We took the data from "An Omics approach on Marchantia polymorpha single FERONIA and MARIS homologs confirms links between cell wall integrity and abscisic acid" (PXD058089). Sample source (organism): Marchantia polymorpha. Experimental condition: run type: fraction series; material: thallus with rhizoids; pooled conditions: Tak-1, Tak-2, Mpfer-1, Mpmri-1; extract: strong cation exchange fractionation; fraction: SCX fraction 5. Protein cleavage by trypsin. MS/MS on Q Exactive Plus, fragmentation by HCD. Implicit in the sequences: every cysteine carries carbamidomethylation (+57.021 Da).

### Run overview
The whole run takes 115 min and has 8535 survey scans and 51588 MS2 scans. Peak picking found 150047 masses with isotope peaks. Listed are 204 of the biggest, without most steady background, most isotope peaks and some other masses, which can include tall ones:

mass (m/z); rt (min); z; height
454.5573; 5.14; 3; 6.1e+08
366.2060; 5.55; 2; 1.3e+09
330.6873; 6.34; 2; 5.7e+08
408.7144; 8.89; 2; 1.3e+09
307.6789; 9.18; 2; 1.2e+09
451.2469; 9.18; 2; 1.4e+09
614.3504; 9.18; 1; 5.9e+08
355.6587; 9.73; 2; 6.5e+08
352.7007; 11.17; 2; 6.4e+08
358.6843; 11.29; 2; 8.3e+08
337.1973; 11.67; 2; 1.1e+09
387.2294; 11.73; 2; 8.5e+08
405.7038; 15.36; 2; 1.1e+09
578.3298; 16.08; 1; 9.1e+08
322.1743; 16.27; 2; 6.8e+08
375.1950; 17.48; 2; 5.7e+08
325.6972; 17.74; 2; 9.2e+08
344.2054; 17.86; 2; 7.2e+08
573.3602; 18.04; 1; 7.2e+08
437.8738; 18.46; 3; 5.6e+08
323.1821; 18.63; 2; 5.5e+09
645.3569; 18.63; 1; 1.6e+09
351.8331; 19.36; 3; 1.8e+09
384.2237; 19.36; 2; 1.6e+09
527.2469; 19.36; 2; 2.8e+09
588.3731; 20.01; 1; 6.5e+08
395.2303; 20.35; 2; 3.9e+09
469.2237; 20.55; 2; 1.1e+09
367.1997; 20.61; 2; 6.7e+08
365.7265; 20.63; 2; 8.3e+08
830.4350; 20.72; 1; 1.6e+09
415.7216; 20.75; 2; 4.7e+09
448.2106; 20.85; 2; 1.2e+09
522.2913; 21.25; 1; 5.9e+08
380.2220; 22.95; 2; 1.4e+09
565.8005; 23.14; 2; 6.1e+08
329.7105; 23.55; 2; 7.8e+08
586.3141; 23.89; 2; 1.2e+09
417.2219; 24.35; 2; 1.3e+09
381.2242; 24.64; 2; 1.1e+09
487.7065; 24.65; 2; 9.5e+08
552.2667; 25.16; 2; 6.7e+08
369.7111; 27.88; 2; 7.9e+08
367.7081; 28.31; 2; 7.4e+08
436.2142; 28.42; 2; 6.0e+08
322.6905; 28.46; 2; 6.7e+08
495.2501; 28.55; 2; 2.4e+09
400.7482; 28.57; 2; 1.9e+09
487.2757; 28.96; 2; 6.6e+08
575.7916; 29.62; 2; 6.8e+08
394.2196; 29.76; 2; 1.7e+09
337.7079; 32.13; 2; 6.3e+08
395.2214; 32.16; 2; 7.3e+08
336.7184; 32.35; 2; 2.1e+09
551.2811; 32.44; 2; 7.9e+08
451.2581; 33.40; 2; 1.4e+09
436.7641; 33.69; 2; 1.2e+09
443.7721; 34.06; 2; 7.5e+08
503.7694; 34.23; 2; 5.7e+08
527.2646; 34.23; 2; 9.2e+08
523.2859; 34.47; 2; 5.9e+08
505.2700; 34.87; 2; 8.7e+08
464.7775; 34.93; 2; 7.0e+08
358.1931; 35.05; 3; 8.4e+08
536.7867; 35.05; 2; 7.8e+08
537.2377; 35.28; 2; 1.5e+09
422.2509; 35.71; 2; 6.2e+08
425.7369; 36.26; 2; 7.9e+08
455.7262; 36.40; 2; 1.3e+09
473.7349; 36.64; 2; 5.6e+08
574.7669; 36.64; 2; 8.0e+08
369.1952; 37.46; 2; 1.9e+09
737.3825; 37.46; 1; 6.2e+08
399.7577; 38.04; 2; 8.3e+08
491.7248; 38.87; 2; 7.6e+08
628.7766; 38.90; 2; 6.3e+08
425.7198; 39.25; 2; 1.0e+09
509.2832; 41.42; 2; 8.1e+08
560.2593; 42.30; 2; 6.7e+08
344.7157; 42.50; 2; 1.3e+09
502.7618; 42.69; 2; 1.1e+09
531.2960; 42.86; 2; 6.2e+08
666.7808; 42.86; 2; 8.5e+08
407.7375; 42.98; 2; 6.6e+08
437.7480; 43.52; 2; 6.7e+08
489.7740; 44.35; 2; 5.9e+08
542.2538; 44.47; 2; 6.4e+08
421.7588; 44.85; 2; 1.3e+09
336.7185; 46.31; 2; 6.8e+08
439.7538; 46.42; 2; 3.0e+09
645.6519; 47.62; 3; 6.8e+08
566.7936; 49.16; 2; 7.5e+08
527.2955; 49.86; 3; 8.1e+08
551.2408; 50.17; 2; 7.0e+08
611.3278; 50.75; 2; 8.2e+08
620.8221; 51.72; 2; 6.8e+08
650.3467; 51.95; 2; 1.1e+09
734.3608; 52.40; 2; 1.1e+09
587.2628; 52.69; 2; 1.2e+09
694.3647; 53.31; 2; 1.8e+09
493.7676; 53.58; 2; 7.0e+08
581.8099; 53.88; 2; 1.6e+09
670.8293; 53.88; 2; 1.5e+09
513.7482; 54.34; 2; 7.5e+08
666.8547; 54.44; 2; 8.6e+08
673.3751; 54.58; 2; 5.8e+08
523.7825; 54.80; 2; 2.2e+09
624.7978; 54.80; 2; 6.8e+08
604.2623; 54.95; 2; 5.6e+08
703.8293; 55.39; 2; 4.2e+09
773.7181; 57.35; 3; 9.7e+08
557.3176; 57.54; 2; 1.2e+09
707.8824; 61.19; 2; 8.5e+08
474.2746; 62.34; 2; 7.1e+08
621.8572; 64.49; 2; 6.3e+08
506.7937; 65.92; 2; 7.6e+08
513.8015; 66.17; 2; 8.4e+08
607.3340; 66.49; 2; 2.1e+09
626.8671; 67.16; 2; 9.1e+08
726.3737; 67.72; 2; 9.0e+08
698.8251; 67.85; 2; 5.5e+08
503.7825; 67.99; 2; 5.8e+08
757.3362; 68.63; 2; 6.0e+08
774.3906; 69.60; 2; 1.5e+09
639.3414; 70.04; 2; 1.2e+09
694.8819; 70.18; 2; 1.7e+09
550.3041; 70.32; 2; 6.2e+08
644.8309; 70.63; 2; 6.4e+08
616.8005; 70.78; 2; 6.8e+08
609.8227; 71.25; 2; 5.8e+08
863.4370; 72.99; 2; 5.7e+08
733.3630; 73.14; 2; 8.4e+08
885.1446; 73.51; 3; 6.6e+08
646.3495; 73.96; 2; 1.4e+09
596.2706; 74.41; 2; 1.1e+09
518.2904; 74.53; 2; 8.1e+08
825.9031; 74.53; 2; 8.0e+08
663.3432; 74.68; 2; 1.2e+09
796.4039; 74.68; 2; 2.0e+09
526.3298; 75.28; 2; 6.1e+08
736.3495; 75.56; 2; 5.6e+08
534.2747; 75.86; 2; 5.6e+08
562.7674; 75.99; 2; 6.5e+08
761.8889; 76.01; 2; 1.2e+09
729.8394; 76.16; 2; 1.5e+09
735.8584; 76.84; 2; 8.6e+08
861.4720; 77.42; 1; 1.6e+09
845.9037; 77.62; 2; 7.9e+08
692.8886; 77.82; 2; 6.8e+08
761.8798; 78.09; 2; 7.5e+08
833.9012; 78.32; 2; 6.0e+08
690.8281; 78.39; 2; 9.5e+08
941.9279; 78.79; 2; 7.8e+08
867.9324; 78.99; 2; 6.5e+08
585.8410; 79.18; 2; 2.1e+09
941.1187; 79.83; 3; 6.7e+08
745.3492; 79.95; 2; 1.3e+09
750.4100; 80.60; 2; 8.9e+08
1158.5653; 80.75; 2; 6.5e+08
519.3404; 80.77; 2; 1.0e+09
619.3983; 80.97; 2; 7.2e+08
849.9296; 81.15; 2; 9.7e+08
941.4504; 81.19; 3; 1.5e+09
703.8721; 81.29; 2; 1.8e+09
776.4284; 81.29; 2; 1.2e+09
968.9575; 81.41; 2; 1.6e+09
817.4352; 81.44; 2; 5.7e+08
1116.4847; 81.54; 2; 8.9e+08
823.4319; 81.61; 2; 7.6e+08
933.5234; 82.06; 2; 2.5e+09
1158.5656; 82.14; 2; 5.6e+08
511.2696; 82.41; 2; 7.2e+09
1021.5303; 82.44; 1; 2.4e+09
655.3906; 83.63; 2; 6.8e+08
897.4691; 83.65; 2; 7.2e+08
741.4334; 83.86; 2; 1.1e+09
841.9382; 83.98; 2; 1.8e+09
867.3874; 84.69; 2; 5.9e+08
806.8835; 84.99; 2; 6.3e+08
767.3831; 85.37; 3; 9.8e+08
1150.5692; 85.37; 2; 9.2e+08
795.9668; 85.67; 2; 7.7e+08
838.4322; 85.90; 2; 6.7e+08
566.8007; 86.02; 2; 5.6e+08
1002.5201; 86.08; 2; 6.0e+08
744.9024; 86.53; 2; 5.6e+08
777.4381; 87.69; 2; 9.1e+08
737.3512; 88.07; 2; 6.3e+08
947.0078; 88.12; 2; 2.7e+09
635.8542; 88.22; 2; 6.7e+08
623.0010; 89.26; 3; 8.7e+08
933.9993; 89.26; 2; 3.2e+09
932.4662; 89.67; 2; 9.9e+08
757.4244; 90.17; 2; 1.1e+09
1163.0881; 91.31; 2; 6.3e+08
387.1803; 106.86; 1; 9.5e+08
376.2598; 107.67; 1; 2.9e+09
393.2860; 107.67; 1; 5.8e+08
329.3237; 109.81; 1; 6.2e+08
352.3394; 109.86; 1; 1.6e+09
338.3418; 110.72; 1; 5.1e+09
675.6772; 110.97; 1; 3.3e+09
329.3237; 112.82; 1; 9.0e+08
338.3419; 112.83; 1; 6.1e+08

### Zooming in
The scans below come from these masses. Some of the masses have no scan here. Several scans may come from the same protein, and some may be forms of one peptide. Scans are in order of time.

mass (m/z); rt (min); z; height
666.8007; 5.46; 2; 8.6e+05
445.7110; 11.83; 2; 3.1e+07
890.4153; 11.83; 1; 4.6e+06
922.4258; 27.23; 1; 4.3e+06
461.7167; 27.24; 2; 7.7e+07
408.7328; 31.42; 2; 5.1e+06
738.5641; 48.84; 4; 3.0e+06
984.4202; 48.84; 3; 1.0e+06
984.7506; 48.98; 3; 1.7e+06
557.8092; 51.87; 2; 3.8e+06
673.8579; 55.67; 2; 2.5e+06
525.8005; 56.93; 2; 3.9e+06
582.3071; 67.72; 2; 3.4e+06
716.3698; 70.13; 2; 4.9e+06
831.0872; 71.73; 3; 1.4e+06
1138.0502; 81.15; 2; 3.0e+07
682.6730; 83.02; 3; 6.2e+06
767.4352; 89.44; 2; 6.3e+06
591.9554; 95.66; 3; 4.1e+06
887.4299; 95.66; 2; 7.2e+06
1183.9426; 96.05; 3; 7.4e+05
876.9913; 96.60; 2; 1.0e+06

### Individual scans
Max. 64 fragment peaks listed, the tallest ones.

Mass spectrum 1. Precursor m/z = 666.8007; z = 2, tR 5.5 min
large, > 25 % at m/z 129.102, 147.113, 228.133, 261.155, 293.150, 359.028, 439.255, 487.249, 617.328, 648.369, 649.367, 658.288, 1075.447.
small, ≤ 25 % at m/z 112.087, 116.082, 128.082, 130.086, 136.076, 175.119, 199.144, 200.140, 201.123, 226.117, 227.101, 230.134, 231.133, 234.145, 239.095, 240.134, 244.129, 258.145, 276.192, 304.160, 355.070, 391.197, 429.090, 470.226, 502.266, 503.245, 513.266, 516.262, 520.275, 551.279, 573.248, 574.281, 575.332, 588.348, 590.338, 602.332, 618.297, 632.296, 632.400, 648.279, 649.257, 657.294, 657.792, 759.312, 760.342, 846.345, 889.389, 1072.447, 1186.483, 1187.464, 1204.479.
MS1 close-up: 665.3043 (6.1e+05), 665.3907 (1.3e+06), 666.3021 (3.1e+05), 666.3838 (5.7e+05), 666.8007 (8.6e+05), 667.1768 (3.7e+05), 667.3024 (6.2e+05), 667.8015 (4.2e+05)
First choice: KEGEEGESPENK
Confidence: secure
Fragment assignments: 129.102 is y1-H2O, 130.086 is y1-NH3, 147.113 is y1, 240.134 is b2-H2O, 244.129 is y2-NH3, 258.145 is b2, 261.155 is y2, 470.226 is y4-NH3, 487.249 is y4, 573.248 is b5, 574.281 is y5, 657.792 is prec-H2O(2+), 658.288 is prec-NH3(2+), 759.312 is b7, 760.342 is y7, 846.345 is b8, 889.389 is y8, 1072.447 is b10, 1075.447 is y10, 1186.483 is b11, 1187.464 is y11-NH3, 1204.479 is y11

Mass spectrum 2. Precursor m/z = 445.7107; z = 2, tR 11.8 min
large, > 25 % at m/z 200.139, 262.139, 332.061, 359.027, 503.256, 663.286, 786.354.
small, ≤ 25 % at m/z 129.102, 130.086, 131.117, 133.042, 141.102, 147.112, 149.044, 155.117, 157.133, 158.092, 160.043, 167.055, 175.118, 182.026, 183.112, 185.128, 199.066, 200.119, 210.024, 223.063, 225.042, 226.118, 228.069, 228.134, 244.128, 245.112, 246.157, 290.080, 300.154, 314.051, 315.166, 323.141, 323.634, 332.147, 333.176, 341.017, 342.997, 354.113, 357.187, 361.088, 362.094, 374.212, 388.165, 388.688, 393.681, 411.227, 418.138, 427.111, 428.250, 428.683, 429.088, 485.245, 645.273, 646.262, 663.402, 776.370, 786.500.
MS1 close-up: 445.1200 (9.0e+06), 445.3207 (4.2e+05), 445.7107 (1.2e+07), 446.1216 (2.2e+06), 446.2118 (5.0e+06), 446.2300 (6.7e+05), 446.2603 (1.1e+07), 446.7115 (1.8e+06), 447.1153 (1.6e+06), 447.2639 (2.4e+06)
First choice: NLCEQAR
Confidence: secure
Fragment assignments: 133.042 is imm C(cam), 158.092 is y1-NH3, 175.118 is y1, 200.139 is a2, 228.134 is b2, 246.157 is y2, 323.141 is y5-H2O(2+), 323.634 is y5-NH3(2+), 332.147 is y5(2+), 357.187 is y3-NH3, 374.212 is y3, 388.165 is b3, 388.688 is y6(2+), 418.138 is int CEQ, 485.245 is y4-H2O, 503.256 is y4, 646.262 is y5-NH3, 663.286 is y5, 776.370 is y6

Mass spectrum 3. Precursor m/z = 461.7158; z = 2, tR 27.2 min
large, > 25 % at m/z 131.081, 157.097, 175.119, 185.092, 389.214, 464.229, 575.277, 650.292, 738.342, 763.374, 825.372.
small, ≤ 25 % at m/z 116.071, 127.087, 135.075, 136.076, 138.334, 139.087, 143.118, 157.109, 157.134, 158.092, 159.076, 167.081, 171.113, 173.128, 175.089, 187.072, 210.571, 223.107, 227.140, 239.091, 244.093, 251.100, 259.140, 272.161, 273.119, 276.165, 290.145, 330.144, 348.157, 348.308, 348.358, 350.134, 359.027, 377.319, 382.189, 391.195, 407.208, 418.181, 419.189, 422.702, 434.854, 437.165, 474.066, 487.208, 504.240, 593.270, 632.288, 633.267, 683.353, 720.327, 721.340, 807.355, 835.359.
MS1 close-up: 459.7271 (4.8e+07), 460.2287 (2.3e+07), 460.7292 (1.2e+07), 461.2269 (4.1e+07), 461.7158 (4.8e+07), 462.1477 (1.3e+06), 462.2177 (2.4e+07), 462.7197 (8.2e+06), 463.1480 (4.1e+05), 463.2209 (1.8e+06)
First choice: PSYADVDR
Confidence: secure
Fragment assignments: 136.076 is imm Y, 157.097 is a2, 157.109 is y1-H2O, 158.092 is y1-NH3, 167.081 is b2-H2O, 175.119 is y1, 185.092 is b2, 187.072 is int AD, 223.107 is int SY-CO, 251.100 is int SY, 273.119 is y2-NH3, 290.145 is y2, 330.144 is b3-H2O, 348.157 is b3, 350.134 is int YAD, 389.214 is y3, 391.195 is a4, 419.189 is b4, 437.165 is int SYAD, 504.240 is y4, 575.277 is y5, 720.327 is y6-H2O, 738.342 is y6, 807.355 is y7-H2O, 825.372 is y7
Likely interfering peptide: SAIGEGMTR/2 at m/z 461.23, with 159.076 is b2, 272.161 is b3, 276.165 is y2, 407.208 is y3, 464.229 is y4, 593.270 is y5, 650.292 is y6, 763.374 is y7

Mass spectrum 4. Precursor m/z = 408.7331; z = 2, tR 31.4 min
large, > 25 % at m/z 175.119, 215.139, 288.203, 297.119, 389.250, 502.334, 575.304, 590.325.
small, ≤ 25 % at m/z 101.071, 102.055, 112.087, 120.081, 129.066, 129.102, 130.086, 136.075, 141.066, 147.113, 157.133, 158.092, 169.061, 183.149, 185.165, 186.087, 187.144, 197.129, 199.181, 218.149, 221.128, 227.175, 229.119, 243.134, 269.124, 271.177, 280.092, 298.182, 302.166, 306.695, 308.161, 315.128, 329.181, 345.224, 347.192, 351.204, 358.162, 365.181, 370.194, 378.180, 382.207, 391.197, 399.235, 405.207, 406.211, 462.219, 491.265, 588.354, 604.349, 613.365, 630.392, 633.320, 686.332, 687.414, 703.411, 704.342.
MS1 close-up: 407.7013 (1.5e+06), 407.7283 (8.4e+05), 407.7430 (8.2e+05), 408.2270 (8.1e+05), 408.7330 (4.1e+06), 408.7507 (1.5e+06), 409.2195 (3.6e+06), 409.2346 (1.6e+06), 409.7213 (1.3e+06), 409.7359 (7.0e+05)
First choice: EGQLTLR
Confidence: secure
Fragment assignments: 101.071 is imm Q, 102.055 is a1, 112.087 is imm R-NH3, 158.092 is y1-NH3, 169.061 is b2-H2O, 175.119 is y1, 186.087 is int GQ, 187.144 is int LT-CO, 197.129 is int LT-H2O, 215.139 is int LT, 271.177 is y2-NH3, 288.203 is y2, 297.119 is b3-H2O, 306.695 is y5-H2O(2+), 315.128 is b3, 389.250 is y3, 502.334 is y4, 613.365 is y5-NH3, 630.392 is y5, 687.414 is y6

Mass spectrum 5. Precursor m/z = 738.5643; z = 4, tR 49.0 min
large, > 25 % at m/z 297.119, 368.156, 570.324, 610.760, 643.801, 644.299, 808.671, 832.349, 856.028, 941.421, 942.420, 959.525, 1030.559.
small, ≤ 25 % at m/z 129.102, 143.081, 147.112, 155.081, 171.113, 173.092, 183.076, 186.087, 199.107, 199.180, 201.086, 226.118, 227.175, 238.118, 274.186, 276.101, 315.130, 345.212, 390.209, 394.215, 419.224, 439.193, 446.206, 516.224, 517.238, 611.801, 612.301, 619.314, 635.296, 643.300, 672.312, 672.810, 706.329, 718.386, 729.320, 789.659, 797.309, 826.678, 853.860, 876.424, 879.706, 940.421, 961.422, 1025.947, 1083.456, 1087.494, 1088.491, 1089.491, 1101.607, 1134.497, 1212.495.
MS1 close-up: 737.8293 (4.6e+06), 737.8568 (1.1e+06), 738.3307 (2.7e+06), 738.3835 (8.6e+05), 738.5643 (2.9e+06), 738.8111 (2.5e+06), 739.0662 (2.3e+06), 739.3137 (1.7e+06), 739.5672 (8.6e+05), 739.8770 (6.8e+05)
First choice: EANAAAGNSDESKLEEDAREDEDDSQR
Confidence: secure
Fragment assignments: 143.081 is int AA, 173.092 is a2, 183.076 is b2-H2O, 186.087 is int AN, 201.086 is b2, 297.119 is b3-H2O, 315.130 is b3, 368.156 is b4-H2O, 390.209 is y3, 439.193 is b5-H2O, 610.760 is y10(2+), 789.659 is y20(3+), 797.309 is y13(2+), 808.671 is y21(3+), 832.349 is y22(3+), 853.860 is y14(2+), 856.028 is y23(3+), 879.706 is y24(3+), 961.422 is y16(2+), 1025.947 is y17(2+), 1083.456 is y18(2+), 1212.495 is y21(2+)
Likely interfering peptide: GAM[Oxidation]VAAGALVTQNTR/2 at m/z 738.38, with 276.101 is b3, 446.206 is b5, 619.314 is y5, 718.386 is y6, 959.525 is y9, 1030.559 is y10, 1101.607 is y11

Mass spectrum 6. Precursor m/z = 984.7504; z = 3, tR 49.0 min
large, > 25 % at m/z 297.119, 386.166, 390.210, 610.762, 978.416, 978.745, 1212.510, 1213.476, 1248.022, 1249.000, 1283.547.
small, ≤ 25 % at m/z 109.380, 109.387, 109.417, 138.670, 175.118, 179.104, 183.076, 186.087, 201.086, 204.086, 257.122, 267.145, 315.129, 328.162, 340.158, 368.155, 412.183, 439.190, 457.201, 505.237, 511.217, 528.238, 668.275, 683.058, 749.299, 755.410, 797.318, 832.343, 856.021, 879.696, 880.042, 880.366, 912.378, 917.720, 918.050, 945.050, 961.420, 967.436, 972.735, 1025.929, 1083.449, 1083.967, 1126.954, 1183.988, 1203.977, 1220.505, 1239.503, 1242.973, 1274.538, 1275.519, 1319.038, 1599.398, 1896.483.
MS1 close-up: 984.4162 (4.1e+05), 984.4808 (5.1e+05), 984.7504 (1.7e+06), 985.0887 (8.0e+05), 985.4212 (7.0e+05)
First choice: EANAAAGNSDESKLEEDAREDEDDSQR as its M+1 isotope
Confidence: secure
Fragment assignments: 175.118 is y1, 183.076 is b2-H2O, 186.087 is int AN, 201.086 is b2, 257.122 is int ANA, 297.119 is b3-H2O, 315.129 is b3, 328.162 is int ANAA, 368.155 is b4-H2O, 386.166 is b4, 390.210 is y3, 439.190 is b5-H2O, 457.201 is b5, 505.237 is y4, 511.217 is b6-NH3, 528.238 is b6, 610.762 is y10(2+), 668.275 is y11(2+), 749.299 is y6, 797.318 is y13(2+), 917.720 is y25(3+), 918.050 is y25(3+) isotope, 961.420 is y16(2+), 978.416 is prec-H2O(3+), 978.745 is prec-NH3(3+), 1025.929 is y17(2+), 1083.449 is y18(2+), 1126.954 is y19(2+), 1183.988 is y20(2+), 1203.977 is y21-NH3(2+), 1212.510 is y21(2+), 1220.505 is y10, 1239.503 is y22-NH3(2+), 1248.022 is y22(2+), 1274.538 is y23-H2O(2+), 1283.547 is y23(2+), 1319.038 is y24(2+)

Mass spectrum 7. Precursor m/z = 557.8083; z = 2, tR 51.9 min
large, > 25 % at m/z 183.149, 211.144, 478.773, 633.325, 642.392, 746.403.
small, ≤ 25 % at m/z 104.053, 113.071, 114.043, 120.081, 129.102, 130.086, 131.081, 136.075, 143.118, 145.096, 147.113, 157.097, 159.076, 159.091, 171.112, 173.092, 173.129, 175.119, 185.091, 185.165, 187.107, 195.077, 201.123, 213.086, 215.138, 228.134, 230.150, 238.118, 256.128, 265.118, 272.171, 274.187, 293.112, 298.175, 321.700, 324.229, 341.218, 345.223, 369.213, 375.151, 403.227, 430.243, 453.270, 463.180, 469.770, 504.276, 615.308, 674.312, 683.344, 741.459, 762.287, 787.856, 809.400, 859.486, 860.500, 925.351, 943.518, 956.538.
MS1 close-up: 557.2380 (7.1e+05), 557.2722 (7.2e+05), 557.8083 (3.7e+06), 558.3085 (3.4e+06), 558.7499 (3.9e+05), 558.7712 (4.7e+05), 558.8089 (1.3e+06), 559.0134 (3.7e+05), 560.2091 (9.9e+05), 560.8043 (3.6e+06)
First choice: ASPILETEVR
Confidence: secure
Fragment assignments: 131.081 is a2, 157.097 is int SP-CO, 159.076 is b2, 175.119 is y1, 183.149 is int PI-CO, 185.091 is int SP, 211.144 is int PI, 228.134 is a3, 238.118 is b3-H2O, 256.128 is b3, 274.187 is y2, 298.175 is int SPI, 324.229 is int PIL, 341.218 is a4, 369.213 is b4, 403.227 is y3, 430.243 is y7(2+), 453.270 is int PILE, 469.770 is y8-H2O(2+), 478.773 is y8(2+), 504.276 is y4, 615.308 is y5-H2O, 633.325 is y5, 746.403 is y6, 859.486 is y7, 956.538 is y8

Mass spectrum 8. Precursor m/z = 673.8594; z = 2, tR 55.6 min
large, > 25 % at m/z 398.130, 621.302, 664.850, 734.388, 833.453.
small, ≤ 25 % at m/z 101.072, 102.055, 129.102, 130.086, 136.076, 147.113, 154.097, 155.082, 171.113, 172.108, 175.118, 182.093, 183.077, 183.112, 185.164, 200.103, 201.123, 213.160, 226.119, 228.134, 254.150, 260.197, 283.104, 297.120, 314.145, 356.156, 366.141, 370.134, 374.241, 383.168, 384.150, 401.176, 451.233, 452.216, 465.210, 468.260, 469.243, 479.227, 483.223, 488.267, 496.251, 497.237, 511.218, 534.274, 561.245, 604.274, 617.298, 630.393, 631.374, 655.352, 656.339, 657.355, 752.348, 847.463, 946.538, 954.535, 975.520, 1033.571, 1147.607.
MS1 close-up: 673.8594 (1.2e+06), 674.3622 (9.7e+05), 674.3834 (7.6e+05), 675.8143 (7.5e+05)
First choice: QANSIVISCNLK
Confidence: secure
Fragment assignments: 101.072 is a1, 129.102 is y1-H2O, 130.086 is y1-NH3, 147.113 is y1, 172.108 is a2, 182.093 is b2-H2O, 183.077 is b2-NH3, 183.112 is int SI-H2O, 185.164 is int IV-CO, 200.103 is b2, 201.123 is int SI, 213.160 is int IV, 228.134 is int NL, 260.197 is y2, 297.120 is b3-NH3, 314.145 is b3, 374.241 is y3, 383.168 is b4-H2O, 384.150 is b4-NH3, 401.176 is b4, 496.251 is b5-H2O, 497.237 is b5-NH3, 534.274 is y4, 604.274 is y5-NH3, 621.302 is y5, 664.850 is prec-H2O(2+), 734.388 is y6, 833.453 is y7, 946.538 is y8, 1033.571 is y9, 1147.607 is y10

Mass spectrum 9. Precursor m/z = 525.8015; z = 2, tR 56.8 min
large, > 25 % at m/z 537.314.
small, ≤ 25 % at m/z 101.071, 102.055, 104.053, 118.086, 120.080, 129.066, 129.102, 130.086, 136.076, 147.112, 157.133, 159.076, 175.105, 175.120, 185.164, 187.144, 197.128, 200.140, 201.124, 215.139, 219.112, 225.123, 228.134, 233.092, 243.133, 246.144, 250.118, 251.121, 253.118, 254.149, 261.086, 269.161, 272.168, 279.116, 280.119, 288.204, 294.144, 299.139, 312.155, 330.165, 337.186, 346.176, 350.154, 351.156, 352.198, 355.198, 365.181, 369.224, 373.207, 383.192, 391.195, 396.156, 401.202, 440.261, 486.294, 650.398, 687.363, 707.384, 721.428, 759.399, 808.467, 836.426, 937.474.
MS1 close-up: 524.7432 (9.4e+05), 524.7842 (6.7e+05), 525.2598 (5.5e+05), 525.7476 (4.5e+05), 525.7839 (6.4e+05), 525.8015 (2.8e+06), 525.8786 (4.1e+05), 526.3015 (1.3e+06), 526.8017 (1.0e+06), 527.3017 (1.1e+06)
First choice: ELSALPAPPR
Confidence: secure
Fragment assignments: 102.055 is a1, 159.076 is int SA, 175.120 is y1, 201.124 is int LS, 215.139 is a2, 225.123 is b2-H2O, 243.133 is b2, 269.161 is y5(2+), 272.168 is y2, 312.155 is b3-H2O, 330.165 is b3, 352.198 is y3-NH3, 369.224 is y3, 373.207 is a4, 383.192 is b4-H2O, 401.202 is b4, 440.261 is y4, 537.314 is y5, 650.398 is y6, 721.428 is y7, 808.467 is y8

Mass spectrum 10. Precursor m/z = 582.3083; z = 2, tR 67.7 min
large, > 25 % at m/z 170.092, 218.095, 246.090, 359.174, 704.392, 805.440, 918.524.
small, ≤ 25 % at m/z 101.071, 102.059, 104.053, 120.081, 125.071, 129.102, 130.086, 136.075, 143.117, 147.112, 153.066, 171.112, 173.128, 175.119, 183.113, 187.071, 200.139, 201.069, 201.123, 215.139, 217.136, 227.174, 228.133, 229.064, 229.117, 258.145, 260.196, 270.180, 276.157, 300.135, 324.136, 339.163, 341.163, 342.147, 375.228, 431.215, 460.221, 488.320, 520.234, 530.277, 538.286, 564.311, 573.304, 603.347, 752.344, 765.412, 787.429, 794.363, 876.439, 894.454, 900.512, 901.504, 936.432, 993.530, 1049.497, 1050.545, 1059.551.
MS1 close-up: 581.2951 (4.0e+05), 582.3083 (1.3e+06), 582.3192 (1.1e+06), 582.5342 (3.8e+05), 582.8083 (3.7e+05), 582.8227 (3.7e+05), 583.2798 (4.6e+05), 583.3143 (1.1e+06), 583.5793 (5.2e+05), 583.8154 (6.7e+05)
First choice: NMLTTDLVTR
Confidence: secure
Fragment assignments: 104.053 is imm M, 173.128 is int VT-CO, 175.119 is y1, 183.113 is int VT-H2O, 201.123 is int VT, 215.139 is int LT, 218.095 is a2, 229.064 is b2-NH3, 229.117 is int DL, 246.090 is b2, 341.163 is b3-H2O, 342.147 is b3-NH3, 359.174 is b3, 431.215 is int LTTD, 460.221 is b4, 488.320 is y4, 573.304 is prec-H2O(2+), 603.347 is y5, 704.392 is y6, 787.429 is y7-H2O, 805.440 is y7, 900.512 is y8-H2O, 901.504 is y8-NH3, 918.524 is y8

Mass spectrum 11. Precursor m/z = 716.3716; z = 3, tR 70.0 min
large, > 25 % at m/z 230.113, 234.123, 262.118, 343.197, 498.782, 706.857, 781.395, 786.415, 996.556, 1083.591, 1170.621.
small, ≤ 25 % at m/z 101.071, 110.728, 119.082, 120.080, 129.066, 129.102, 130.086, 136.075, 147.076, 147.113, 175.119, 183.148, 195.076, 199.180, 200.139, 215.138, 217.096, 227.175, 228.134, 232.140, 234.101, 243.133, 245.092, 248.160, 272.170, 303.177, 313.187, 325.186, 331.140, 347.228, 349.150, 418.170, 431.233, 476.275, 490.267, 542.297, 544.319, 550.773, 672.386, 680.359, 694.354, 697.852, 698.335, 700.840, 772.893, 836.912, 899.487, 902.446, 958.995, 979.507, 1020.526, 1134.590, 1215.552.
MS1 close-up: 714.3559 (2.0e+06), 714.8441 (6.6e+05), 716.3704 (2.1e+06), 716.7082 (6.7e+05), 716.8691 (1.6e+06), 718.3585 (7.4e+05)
First choice: TQLLEPPKGTTGAGDGFEVTK as its M+1 isotope
Confidence: probable
Fragment assignments: 101.071 is imm Q, 120.080 is imm F, 129.102 is y1-H2O, 130.086 is y1-NH3, 147.113 is y1, 230.113 is b2, 248.160 is y2, 325.186 is b3-H2O, 343.197 is b3, 347.228 is y3, 476.275 is y4, 680.359 is y6, 781.395 is y16(2+), 836.912 is y17-H2O(2+), 958.995 is y19(2+)

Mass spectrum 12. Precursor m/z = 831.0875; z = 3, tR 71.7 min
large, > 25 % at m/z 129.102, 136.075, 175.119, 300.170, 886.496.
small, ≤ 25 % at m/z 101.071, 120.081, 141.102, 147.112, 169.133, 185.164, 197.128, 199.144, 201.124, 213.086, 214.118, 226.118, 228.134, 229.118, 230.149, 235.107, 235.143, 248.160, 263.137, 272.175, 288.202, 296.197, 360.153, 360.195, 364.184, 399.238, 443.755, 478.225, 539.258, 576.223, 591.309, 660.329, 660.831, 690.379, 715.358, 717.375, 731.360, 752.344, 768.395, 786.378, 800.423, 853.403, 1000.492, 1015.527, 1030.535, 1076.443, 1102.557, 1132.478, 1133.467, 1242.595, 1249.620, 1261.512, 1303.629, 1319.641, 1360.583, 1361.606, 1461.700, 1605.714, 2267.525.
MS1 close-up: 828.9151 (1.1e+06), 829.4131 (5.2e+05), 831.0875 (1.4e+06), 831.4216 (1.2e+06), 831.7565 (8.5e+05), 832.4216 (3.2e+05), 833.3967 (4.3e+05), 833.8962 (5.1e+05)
First choice: VYTKPQGQQPDFSEPVVLSTDR
Confidence: secure
Fragment assignments: 101.071 is imm Q, 120.081 is imm F, 136.075 is imm Y, 169.133 is int PV-CO, 175.119 is y1, 197.128 is int PV, 199.144 is int VV, 201.124 is int LS, 213.086 is int PD, 226.118 is int PQ, 230.149 is int TK, 235.107 is int FS, 235.143 is a2, 263.137 is b2, 296.197 is int PVV, 360.153 is int PDF, 364.184 is b3, 443.755 is y8(2+), 478.225 is y4, 539.258 is int PQGQQ, 576.223 is int PDFSE, 591.309 is y5, 690.379 is y6, 731.360 is y13(2+), 786.378 is y14-H2O(2+), 886.496 is y8, 1000.492 is y18(2+), 1015.527 is y9, 1030.535 is b9, 1102.557 is y10, 1242.595 is b11, 1249.620 is y11, 1461.700 is y13

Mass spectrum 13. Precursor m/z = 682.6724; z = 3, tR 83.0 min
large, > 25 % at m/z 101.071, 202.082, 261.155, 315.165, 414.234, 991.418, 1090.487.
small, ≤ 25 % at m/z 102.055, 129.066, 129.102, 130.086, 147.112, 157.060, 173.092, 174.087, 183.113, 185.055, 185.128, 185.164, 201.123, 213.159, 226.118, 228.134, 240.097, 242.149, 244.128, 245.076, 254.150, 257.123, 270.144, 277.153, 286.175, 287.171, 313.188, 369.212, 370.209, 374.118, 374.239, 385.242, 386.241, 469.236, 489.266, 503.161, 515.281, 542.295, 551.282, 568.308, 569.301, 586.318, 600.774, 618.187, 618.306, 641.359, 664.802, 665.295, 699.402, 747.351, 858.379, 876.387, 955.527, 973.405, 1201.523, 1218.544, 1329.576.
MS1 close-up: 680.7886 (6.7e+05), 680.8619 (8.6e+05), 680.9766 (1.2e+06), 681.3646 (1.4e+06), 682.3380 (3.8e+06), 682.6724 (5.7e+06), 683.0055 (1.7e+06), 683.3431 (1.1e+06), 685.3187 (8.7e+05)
First choice: SNLVTALQQVDEEEDINK as its M+1 isotope
Confidence: secure
Fragment assignments: 101.071 is imm Q, 102.055 is imm E, 129.102 is y1-H2O, 130.086 is y1-NH3, 147.112 is y1, 173.092 is int TA, 174.087 is a2, 183.113 is int VT-H2O, 185.055 is b2-NH3, 185.128 is int AL, 185.164 is int LV-CO, 201.123 is int VT, 202.082 is b2, 213.159 is int LV, 228.134 is int NL, 242.149 is int LQ, 244.128 is y2-NH3, 245.076 is int DE, 257.123 is int QQ, 261.155 is y2, 286.175 is int TAL, 287.171 is a3, 313.188 is int ALQ, 315.165 is b3, 370.209 is int LQQ, 374.118 is int DEE, 374.239 is y3, 385.242 is int LVTA, 386.241 is a4, 414.234 is b4, 489.266 is y4, 503.161 is int DEEE, 515.281 is b5, 568.308 is b6-H2O, 586.318 is b6, 600.774 is y10-H2O(2+), 618.306 is y5, 664.802 is y11-H2O(2+), 665.295 is y11-NH3(2+), 699.402 is b7, 747.351 is y6, 858.379 is y7-H2O, 876.387 is y7, 955.527 is b9, 973.405 is y8-H2O, 991.418 is y8, 1090.487 is y9, 1201.523 is y10-NH3, 1218.544 is y10, 1329.576 is y11-NH3

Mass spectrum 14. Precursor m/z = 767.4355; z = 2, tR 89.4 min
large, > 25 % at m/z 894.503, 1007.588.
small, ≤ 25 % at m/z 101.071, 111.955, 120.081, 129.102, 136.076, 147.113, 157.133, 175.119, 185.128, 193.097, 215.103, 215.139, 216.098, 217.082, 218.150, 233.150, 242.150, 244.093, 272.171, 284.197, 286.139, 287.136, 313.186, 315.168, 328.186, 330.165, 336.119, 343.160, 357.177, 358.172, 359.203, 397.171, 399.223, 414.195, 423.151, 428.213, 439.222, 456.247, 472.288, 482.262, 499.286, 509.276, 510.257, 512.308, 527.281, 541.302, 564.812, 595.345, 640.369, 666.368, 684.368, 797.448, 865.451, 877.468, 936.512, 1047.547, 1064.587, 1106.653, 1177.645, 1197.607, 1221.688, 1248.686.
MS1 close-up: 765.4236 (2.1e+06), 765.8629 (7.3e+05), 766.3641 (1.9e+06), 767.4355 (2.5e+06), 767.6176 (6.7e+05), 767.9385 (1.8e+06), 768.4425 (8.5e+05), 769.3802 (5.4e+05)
First choice: ALQDVLPLPDLSPR
Confidence: secure
Fragment assignments: 101.071 is imm Q, 157.133 is a2, 175.119 is y1, 185.128 is b2, 215.103 is int DV, 242.150 is int LQ, 244.093 is int QD, 272.171 is y2, 313.186 is b3, 328.186 is int DVL, 343.160 is int QDV, 357.177 is int LQD, 359.203 is y3, 428.213 is b4, 456.247 is int LQDV, 472.288 is y4, 499.286 is a5, 509.276 is b5-H2O, 510.257 is b5-NH3, 527.281 is b5, 640.369 is b6, 684.368 is y6, 797.448 is y7, 877.468 is y8-NH3, 894.503 is y8, 1007.588 is y9, 1106.653 is y10, 1221.688 is y11
Likely interfering peptide: NTAALQGNITFSVAK/2 at m/z 767.92, with 147.113 is y1, 216.098 is b2, 218.150 is y2, 287.136 is b3, 358.172 is b4, 936.512 is y9, 1248.686 is y12

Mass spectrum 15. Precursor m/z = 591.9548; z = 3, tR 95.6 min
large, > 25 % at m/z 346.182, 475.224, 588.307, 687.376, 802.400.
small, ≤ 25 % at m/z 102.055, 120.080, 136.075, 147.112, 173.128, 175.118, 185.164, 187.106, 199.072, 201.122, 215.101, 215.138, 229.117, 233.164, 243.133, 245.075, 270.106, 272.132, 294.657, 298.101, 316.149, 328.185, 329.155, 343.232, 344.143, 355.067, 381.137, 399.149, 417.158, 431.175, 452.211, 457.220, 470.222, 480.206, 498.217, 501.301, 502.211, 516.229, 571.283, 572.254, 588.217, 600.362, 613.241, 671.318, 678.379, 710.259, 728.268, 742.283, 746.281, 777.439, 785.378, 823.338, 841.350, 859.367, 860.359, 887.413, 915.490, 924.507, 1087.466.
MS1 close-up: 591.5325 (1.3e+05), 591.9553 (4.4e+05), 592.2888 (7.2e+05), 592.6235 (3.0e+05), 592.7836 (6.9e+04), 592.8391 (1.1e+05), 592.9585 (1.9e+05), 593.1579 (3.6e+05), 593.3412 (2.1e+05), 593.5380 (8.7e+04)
First choice: EDATVDDLIDVIEGNR
Confidence: secure
Fragment assignments: 102.055 is a1, 173.128 is int TV-CO, 175.118 is y1, 187.106 is int VD-CO, 201.122 is int TV, 215.101 is int VD, 215.138 is int IE-CO, 229.117 is int DL, 243.133 is int IE, 245.075 is b2, 272.132 is y2-NH3, 294.657 is y5(2+), 298.101 is b3-H2O, 316.149 is int TVD, 328.185 is int IDV, 329.155 is y3-NH3, 344.143 is int DDL, 346.182 is y3, 399.149 is b4-H2O, 417.158 is b4, 431.175 is int TVDD, 457.220 is y4-H2O, 475.224 is y4, 498.217 is b5-H2O, 516.229 is b5, 571.283 is y5-NH3, 588.307 is y5, 613.241 is b6-H2O, 687.376 is y6, 728.268 is b7-H2O, 746.281 is b7, 785.378 is y7-NH3, 802.400 is y7, 841.350 is b8-H2O, 859.367 is b8, 915.490 is y8, 1087.466 is b10

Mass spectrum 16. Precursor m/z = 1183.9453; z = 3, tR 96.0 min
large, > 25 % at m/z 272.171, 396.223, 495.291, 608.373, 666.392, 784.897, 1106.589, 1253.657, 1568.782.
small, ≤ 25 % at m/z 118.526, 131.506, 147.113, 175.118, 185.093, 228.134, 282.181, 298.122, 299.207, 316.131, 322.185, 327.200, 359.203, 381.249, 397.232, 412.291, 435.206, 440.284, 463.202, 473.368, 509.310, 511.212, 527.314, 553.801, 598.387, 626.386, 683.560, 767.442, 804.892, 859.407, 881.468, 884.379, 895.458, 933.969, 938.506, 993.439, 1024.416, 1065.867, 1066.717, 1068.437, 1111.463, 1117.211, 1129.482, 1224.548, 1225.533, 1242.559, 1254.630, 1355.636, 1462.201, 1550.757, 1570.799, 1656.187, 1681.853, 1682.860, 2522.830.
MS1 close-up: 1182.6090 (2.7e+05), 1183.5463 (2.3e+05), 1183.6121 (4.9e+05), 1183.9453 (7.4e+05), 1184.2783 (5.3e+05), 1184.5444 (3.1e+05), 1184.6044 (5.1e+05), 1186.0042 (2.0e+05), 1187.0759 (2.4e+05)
First choice: AGVVLSVPGGPSN[Deamidated]GSTGASASLLPSMFPAGNTPPLSPR as its M+1 isotope
Confidence: favoured
Also possible: AGVVLSVPGGPSNGSTGASASLLPSMFPAGNTPPLSPR as its M+2 isotope [outside chance]
The 1 Da shift has two readings: isotope or deamidation.
Fragment assignments (first sequence): 175.118 is y1, 185.093 is int PS, 228.134 is b3, 272.171 is y2, 298.122 is int PSM-H2O, 299.207 is a4, 316.131 is int PSM, 327.200 is b4, 359.203 is y3, 412.291 is a5, 440.284 is b5, 463.202 is int PSMF, 509.310 is b6-H2O, 511.212 is int PGGPSN[Deamidated], 527.314 is b6, 553.801 is y11(2+), 598.387 is a7, 608.373 is b7-H2O, 626.386 is b7, 666.392 is y6, 767.442 is y7, 784.897 is y15(2+), 881.468 is y8, 938.506 is y9, 1106.589 is y11, 1253.657 is y12, 1462.201 is y31(2+), 1550.757 is y15-H2O, 1568.782 is y15, 1681.853 is y16, 1682.860 is y16 isotope

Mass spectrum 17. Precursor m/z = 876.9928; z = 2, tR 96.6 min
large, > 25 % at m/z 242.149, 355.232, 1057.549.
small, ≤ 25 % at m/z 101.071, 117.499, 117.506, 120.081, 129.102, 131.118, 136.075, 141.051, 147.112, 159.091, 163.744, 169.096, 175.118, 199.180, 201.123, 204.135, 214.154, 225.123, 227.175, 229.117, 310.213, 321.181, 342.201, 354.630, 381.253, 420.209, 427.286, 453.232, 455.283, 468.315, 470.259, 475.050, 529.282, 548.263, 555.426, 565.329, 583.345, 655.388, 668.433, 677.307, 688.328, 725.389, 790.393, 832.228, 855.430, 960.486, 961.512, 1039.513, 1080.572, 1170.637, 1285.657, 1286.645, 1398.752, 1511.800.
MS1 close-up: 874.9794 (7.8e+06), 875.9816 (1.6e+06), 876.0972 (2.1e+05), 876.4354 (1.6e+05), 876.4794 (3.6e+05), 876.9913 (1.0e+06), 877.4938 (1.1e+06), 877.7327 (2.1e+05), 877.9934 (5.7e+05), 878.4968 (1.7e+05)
First choice: IQLLDLPGIIEGASEGK
Confidence: secure
Fragment assignments: 101.071 is imm Q, 129.102 is y1-H2O, 147.112 is y1, 199.180 is int LL-CO, 201.123 is int LD-CO, 204.135 is y2, 214.154 is a2, 225.123 is b2-NH3, 227.175 is int LL, 229.117 is int LD, 242.149 is b2, 342.201 is int LLD, 355.232 is b3, 420.209 is y4, 455.283 is int LLDL, 468.315 is b4, 470.259 is int QLLD, 529.282 is y11(2+), 548.263 is y6, 565.329 is b5-H2O, 583.345 is b5, 677.307 is y7, 790.393 is y8, 960.486 is y10, 1057.549 is y11, 1170.637 is y12, 1285.657 is y13, 1398.752 is y14

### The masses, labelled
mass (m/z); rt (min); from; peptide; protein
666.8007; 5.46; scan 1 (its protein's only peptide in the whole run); KEGEEGESPENK; Histone chaperone domain-containing protein (A0A176VF19) (rests on one peptide)
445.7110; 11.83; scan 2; NLCEQAR; Serine/threonine-protein phosphatase (A0A176WBC8)
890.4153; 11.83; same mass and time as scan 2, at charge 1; NLCEQAR; Serine/threonine-protein phosphatase (A0A176WBC8)
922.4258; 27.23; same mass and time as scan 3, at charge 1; PSYADVDR; Serine/threonine-protein phosphatase (A0A176WBC8)
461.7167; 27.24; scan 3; PSYADVDR; Serine/threonine-protein phosphatase (A0A176WBC8)
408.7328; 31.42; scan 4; EGQLTLR; EF-hand domain-containing protein (A0A176WMR0)
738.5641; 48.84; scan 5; EANAAAGNSDESKLEEDAREDEDDSQR; THO complex subunit 5 (A0A2R6XJB1)
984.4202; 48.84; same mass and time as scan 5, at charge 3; EANAAAGNSDESKLEEDAREDEDDSQR; THO complex subunit 5 (A0A2R6XJB1)
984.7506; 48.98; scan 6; EANAAAGNSDESKLEEDAREDEDDSQR as its M+1 isotope; THO complex subunit 5 (A0A2R6XJB1)
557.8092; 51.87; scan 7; ASPILETEVR; RimM N-terminal domain-containing protein (A0A176VIJ4)
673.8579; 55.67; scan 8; QANSIVISCNLK; OBG-type G domain-containing protein (A0A176VNV6)
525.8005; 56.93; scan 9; ELSALPAPPR; THO complex subunit 5 (A0A2R6XJB1)
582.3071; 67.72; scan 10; NMLTTDLVTR; EF-hand domain-containing protein (A0A176WMR0)
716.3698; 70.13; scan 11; TQLLEPPKGTTGAGDGFEVTK as its M+1 isotope; OBG-type G domain-containing protein (A0A176VNV6)
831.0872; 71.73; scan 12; VYTKPQGQQPDFSEPVVLSTDR; OBG-type G domain-containing protein (A0A176VNV6)
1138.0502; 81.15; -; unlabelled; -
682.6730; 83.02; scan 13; SNLVTALQQVDEEEDINK as its M+1 isotope; EF-hand domain-containing protein (A0A176WMR0)
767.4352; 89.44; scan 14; ALQDVLPLPDLSPR; RimM N-terminal domain-containing protein (A0A176VIJ4)
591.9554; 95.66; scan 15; EDATVDDLIDVIEGNR; OBG-type G domain-containing protein (A0A176VNV6)
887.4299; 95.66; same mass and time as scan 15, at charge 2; EDATVDDLIDVIEGNR; OBG-type G domain-containing protein (A0A176VNV6)
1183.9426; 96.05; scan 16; AGVVLSVPGGPSN[Deamidated]GSTGASASLLPSMFPAGNTPPLSPR as its M+1 isotope (uncertain); EF-hand domain-containing protein (A0A176WMR0)
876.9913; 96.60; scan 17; IQLLDLPGIIEGASEGK; OBG-type G domain-containing protein (A0A176VNV6)

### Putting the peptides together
- Scans 2 and 3: 2 peptides of Serine/threonine-protein phosphatase (AXG93_4295s1900, A0A176WBC8). These scans cover residues 2-9 and 27-33 of its 306 residues.
- Scans 4, 10, 13 and 16: 4 peptides of EF-hand domain-containing protein (AXG93_1054s1340, A0A176WMR0). These scans cover residues 300-337, 457-466, 539-556 and 699-705 of its 879 residues.
- Scans 5, 6 and 9: 2 peptides of THO complex subunit 5 (MARPO_0012s0112, A0A2R6XJB1). These scans cover residues 261-287 and 728-737 of its 852 residues.
- Scans 7 and 14: 2 peptides of RimM N-terminal domain-containing protein (AXG93_154s1740, A0A176VIJ4). These scans cover residues 89-98 and 352-365 of its 829 residues.
- Scans 8, 11, 12, 15 and 17: 5 peptides of OBG-type G domain-containing protein (AXG93_1024s1050, A0A176VNV6). These scans cover residues 39-59, 111-127, 237-252, 278-289 and 308-329 of its 416 residues.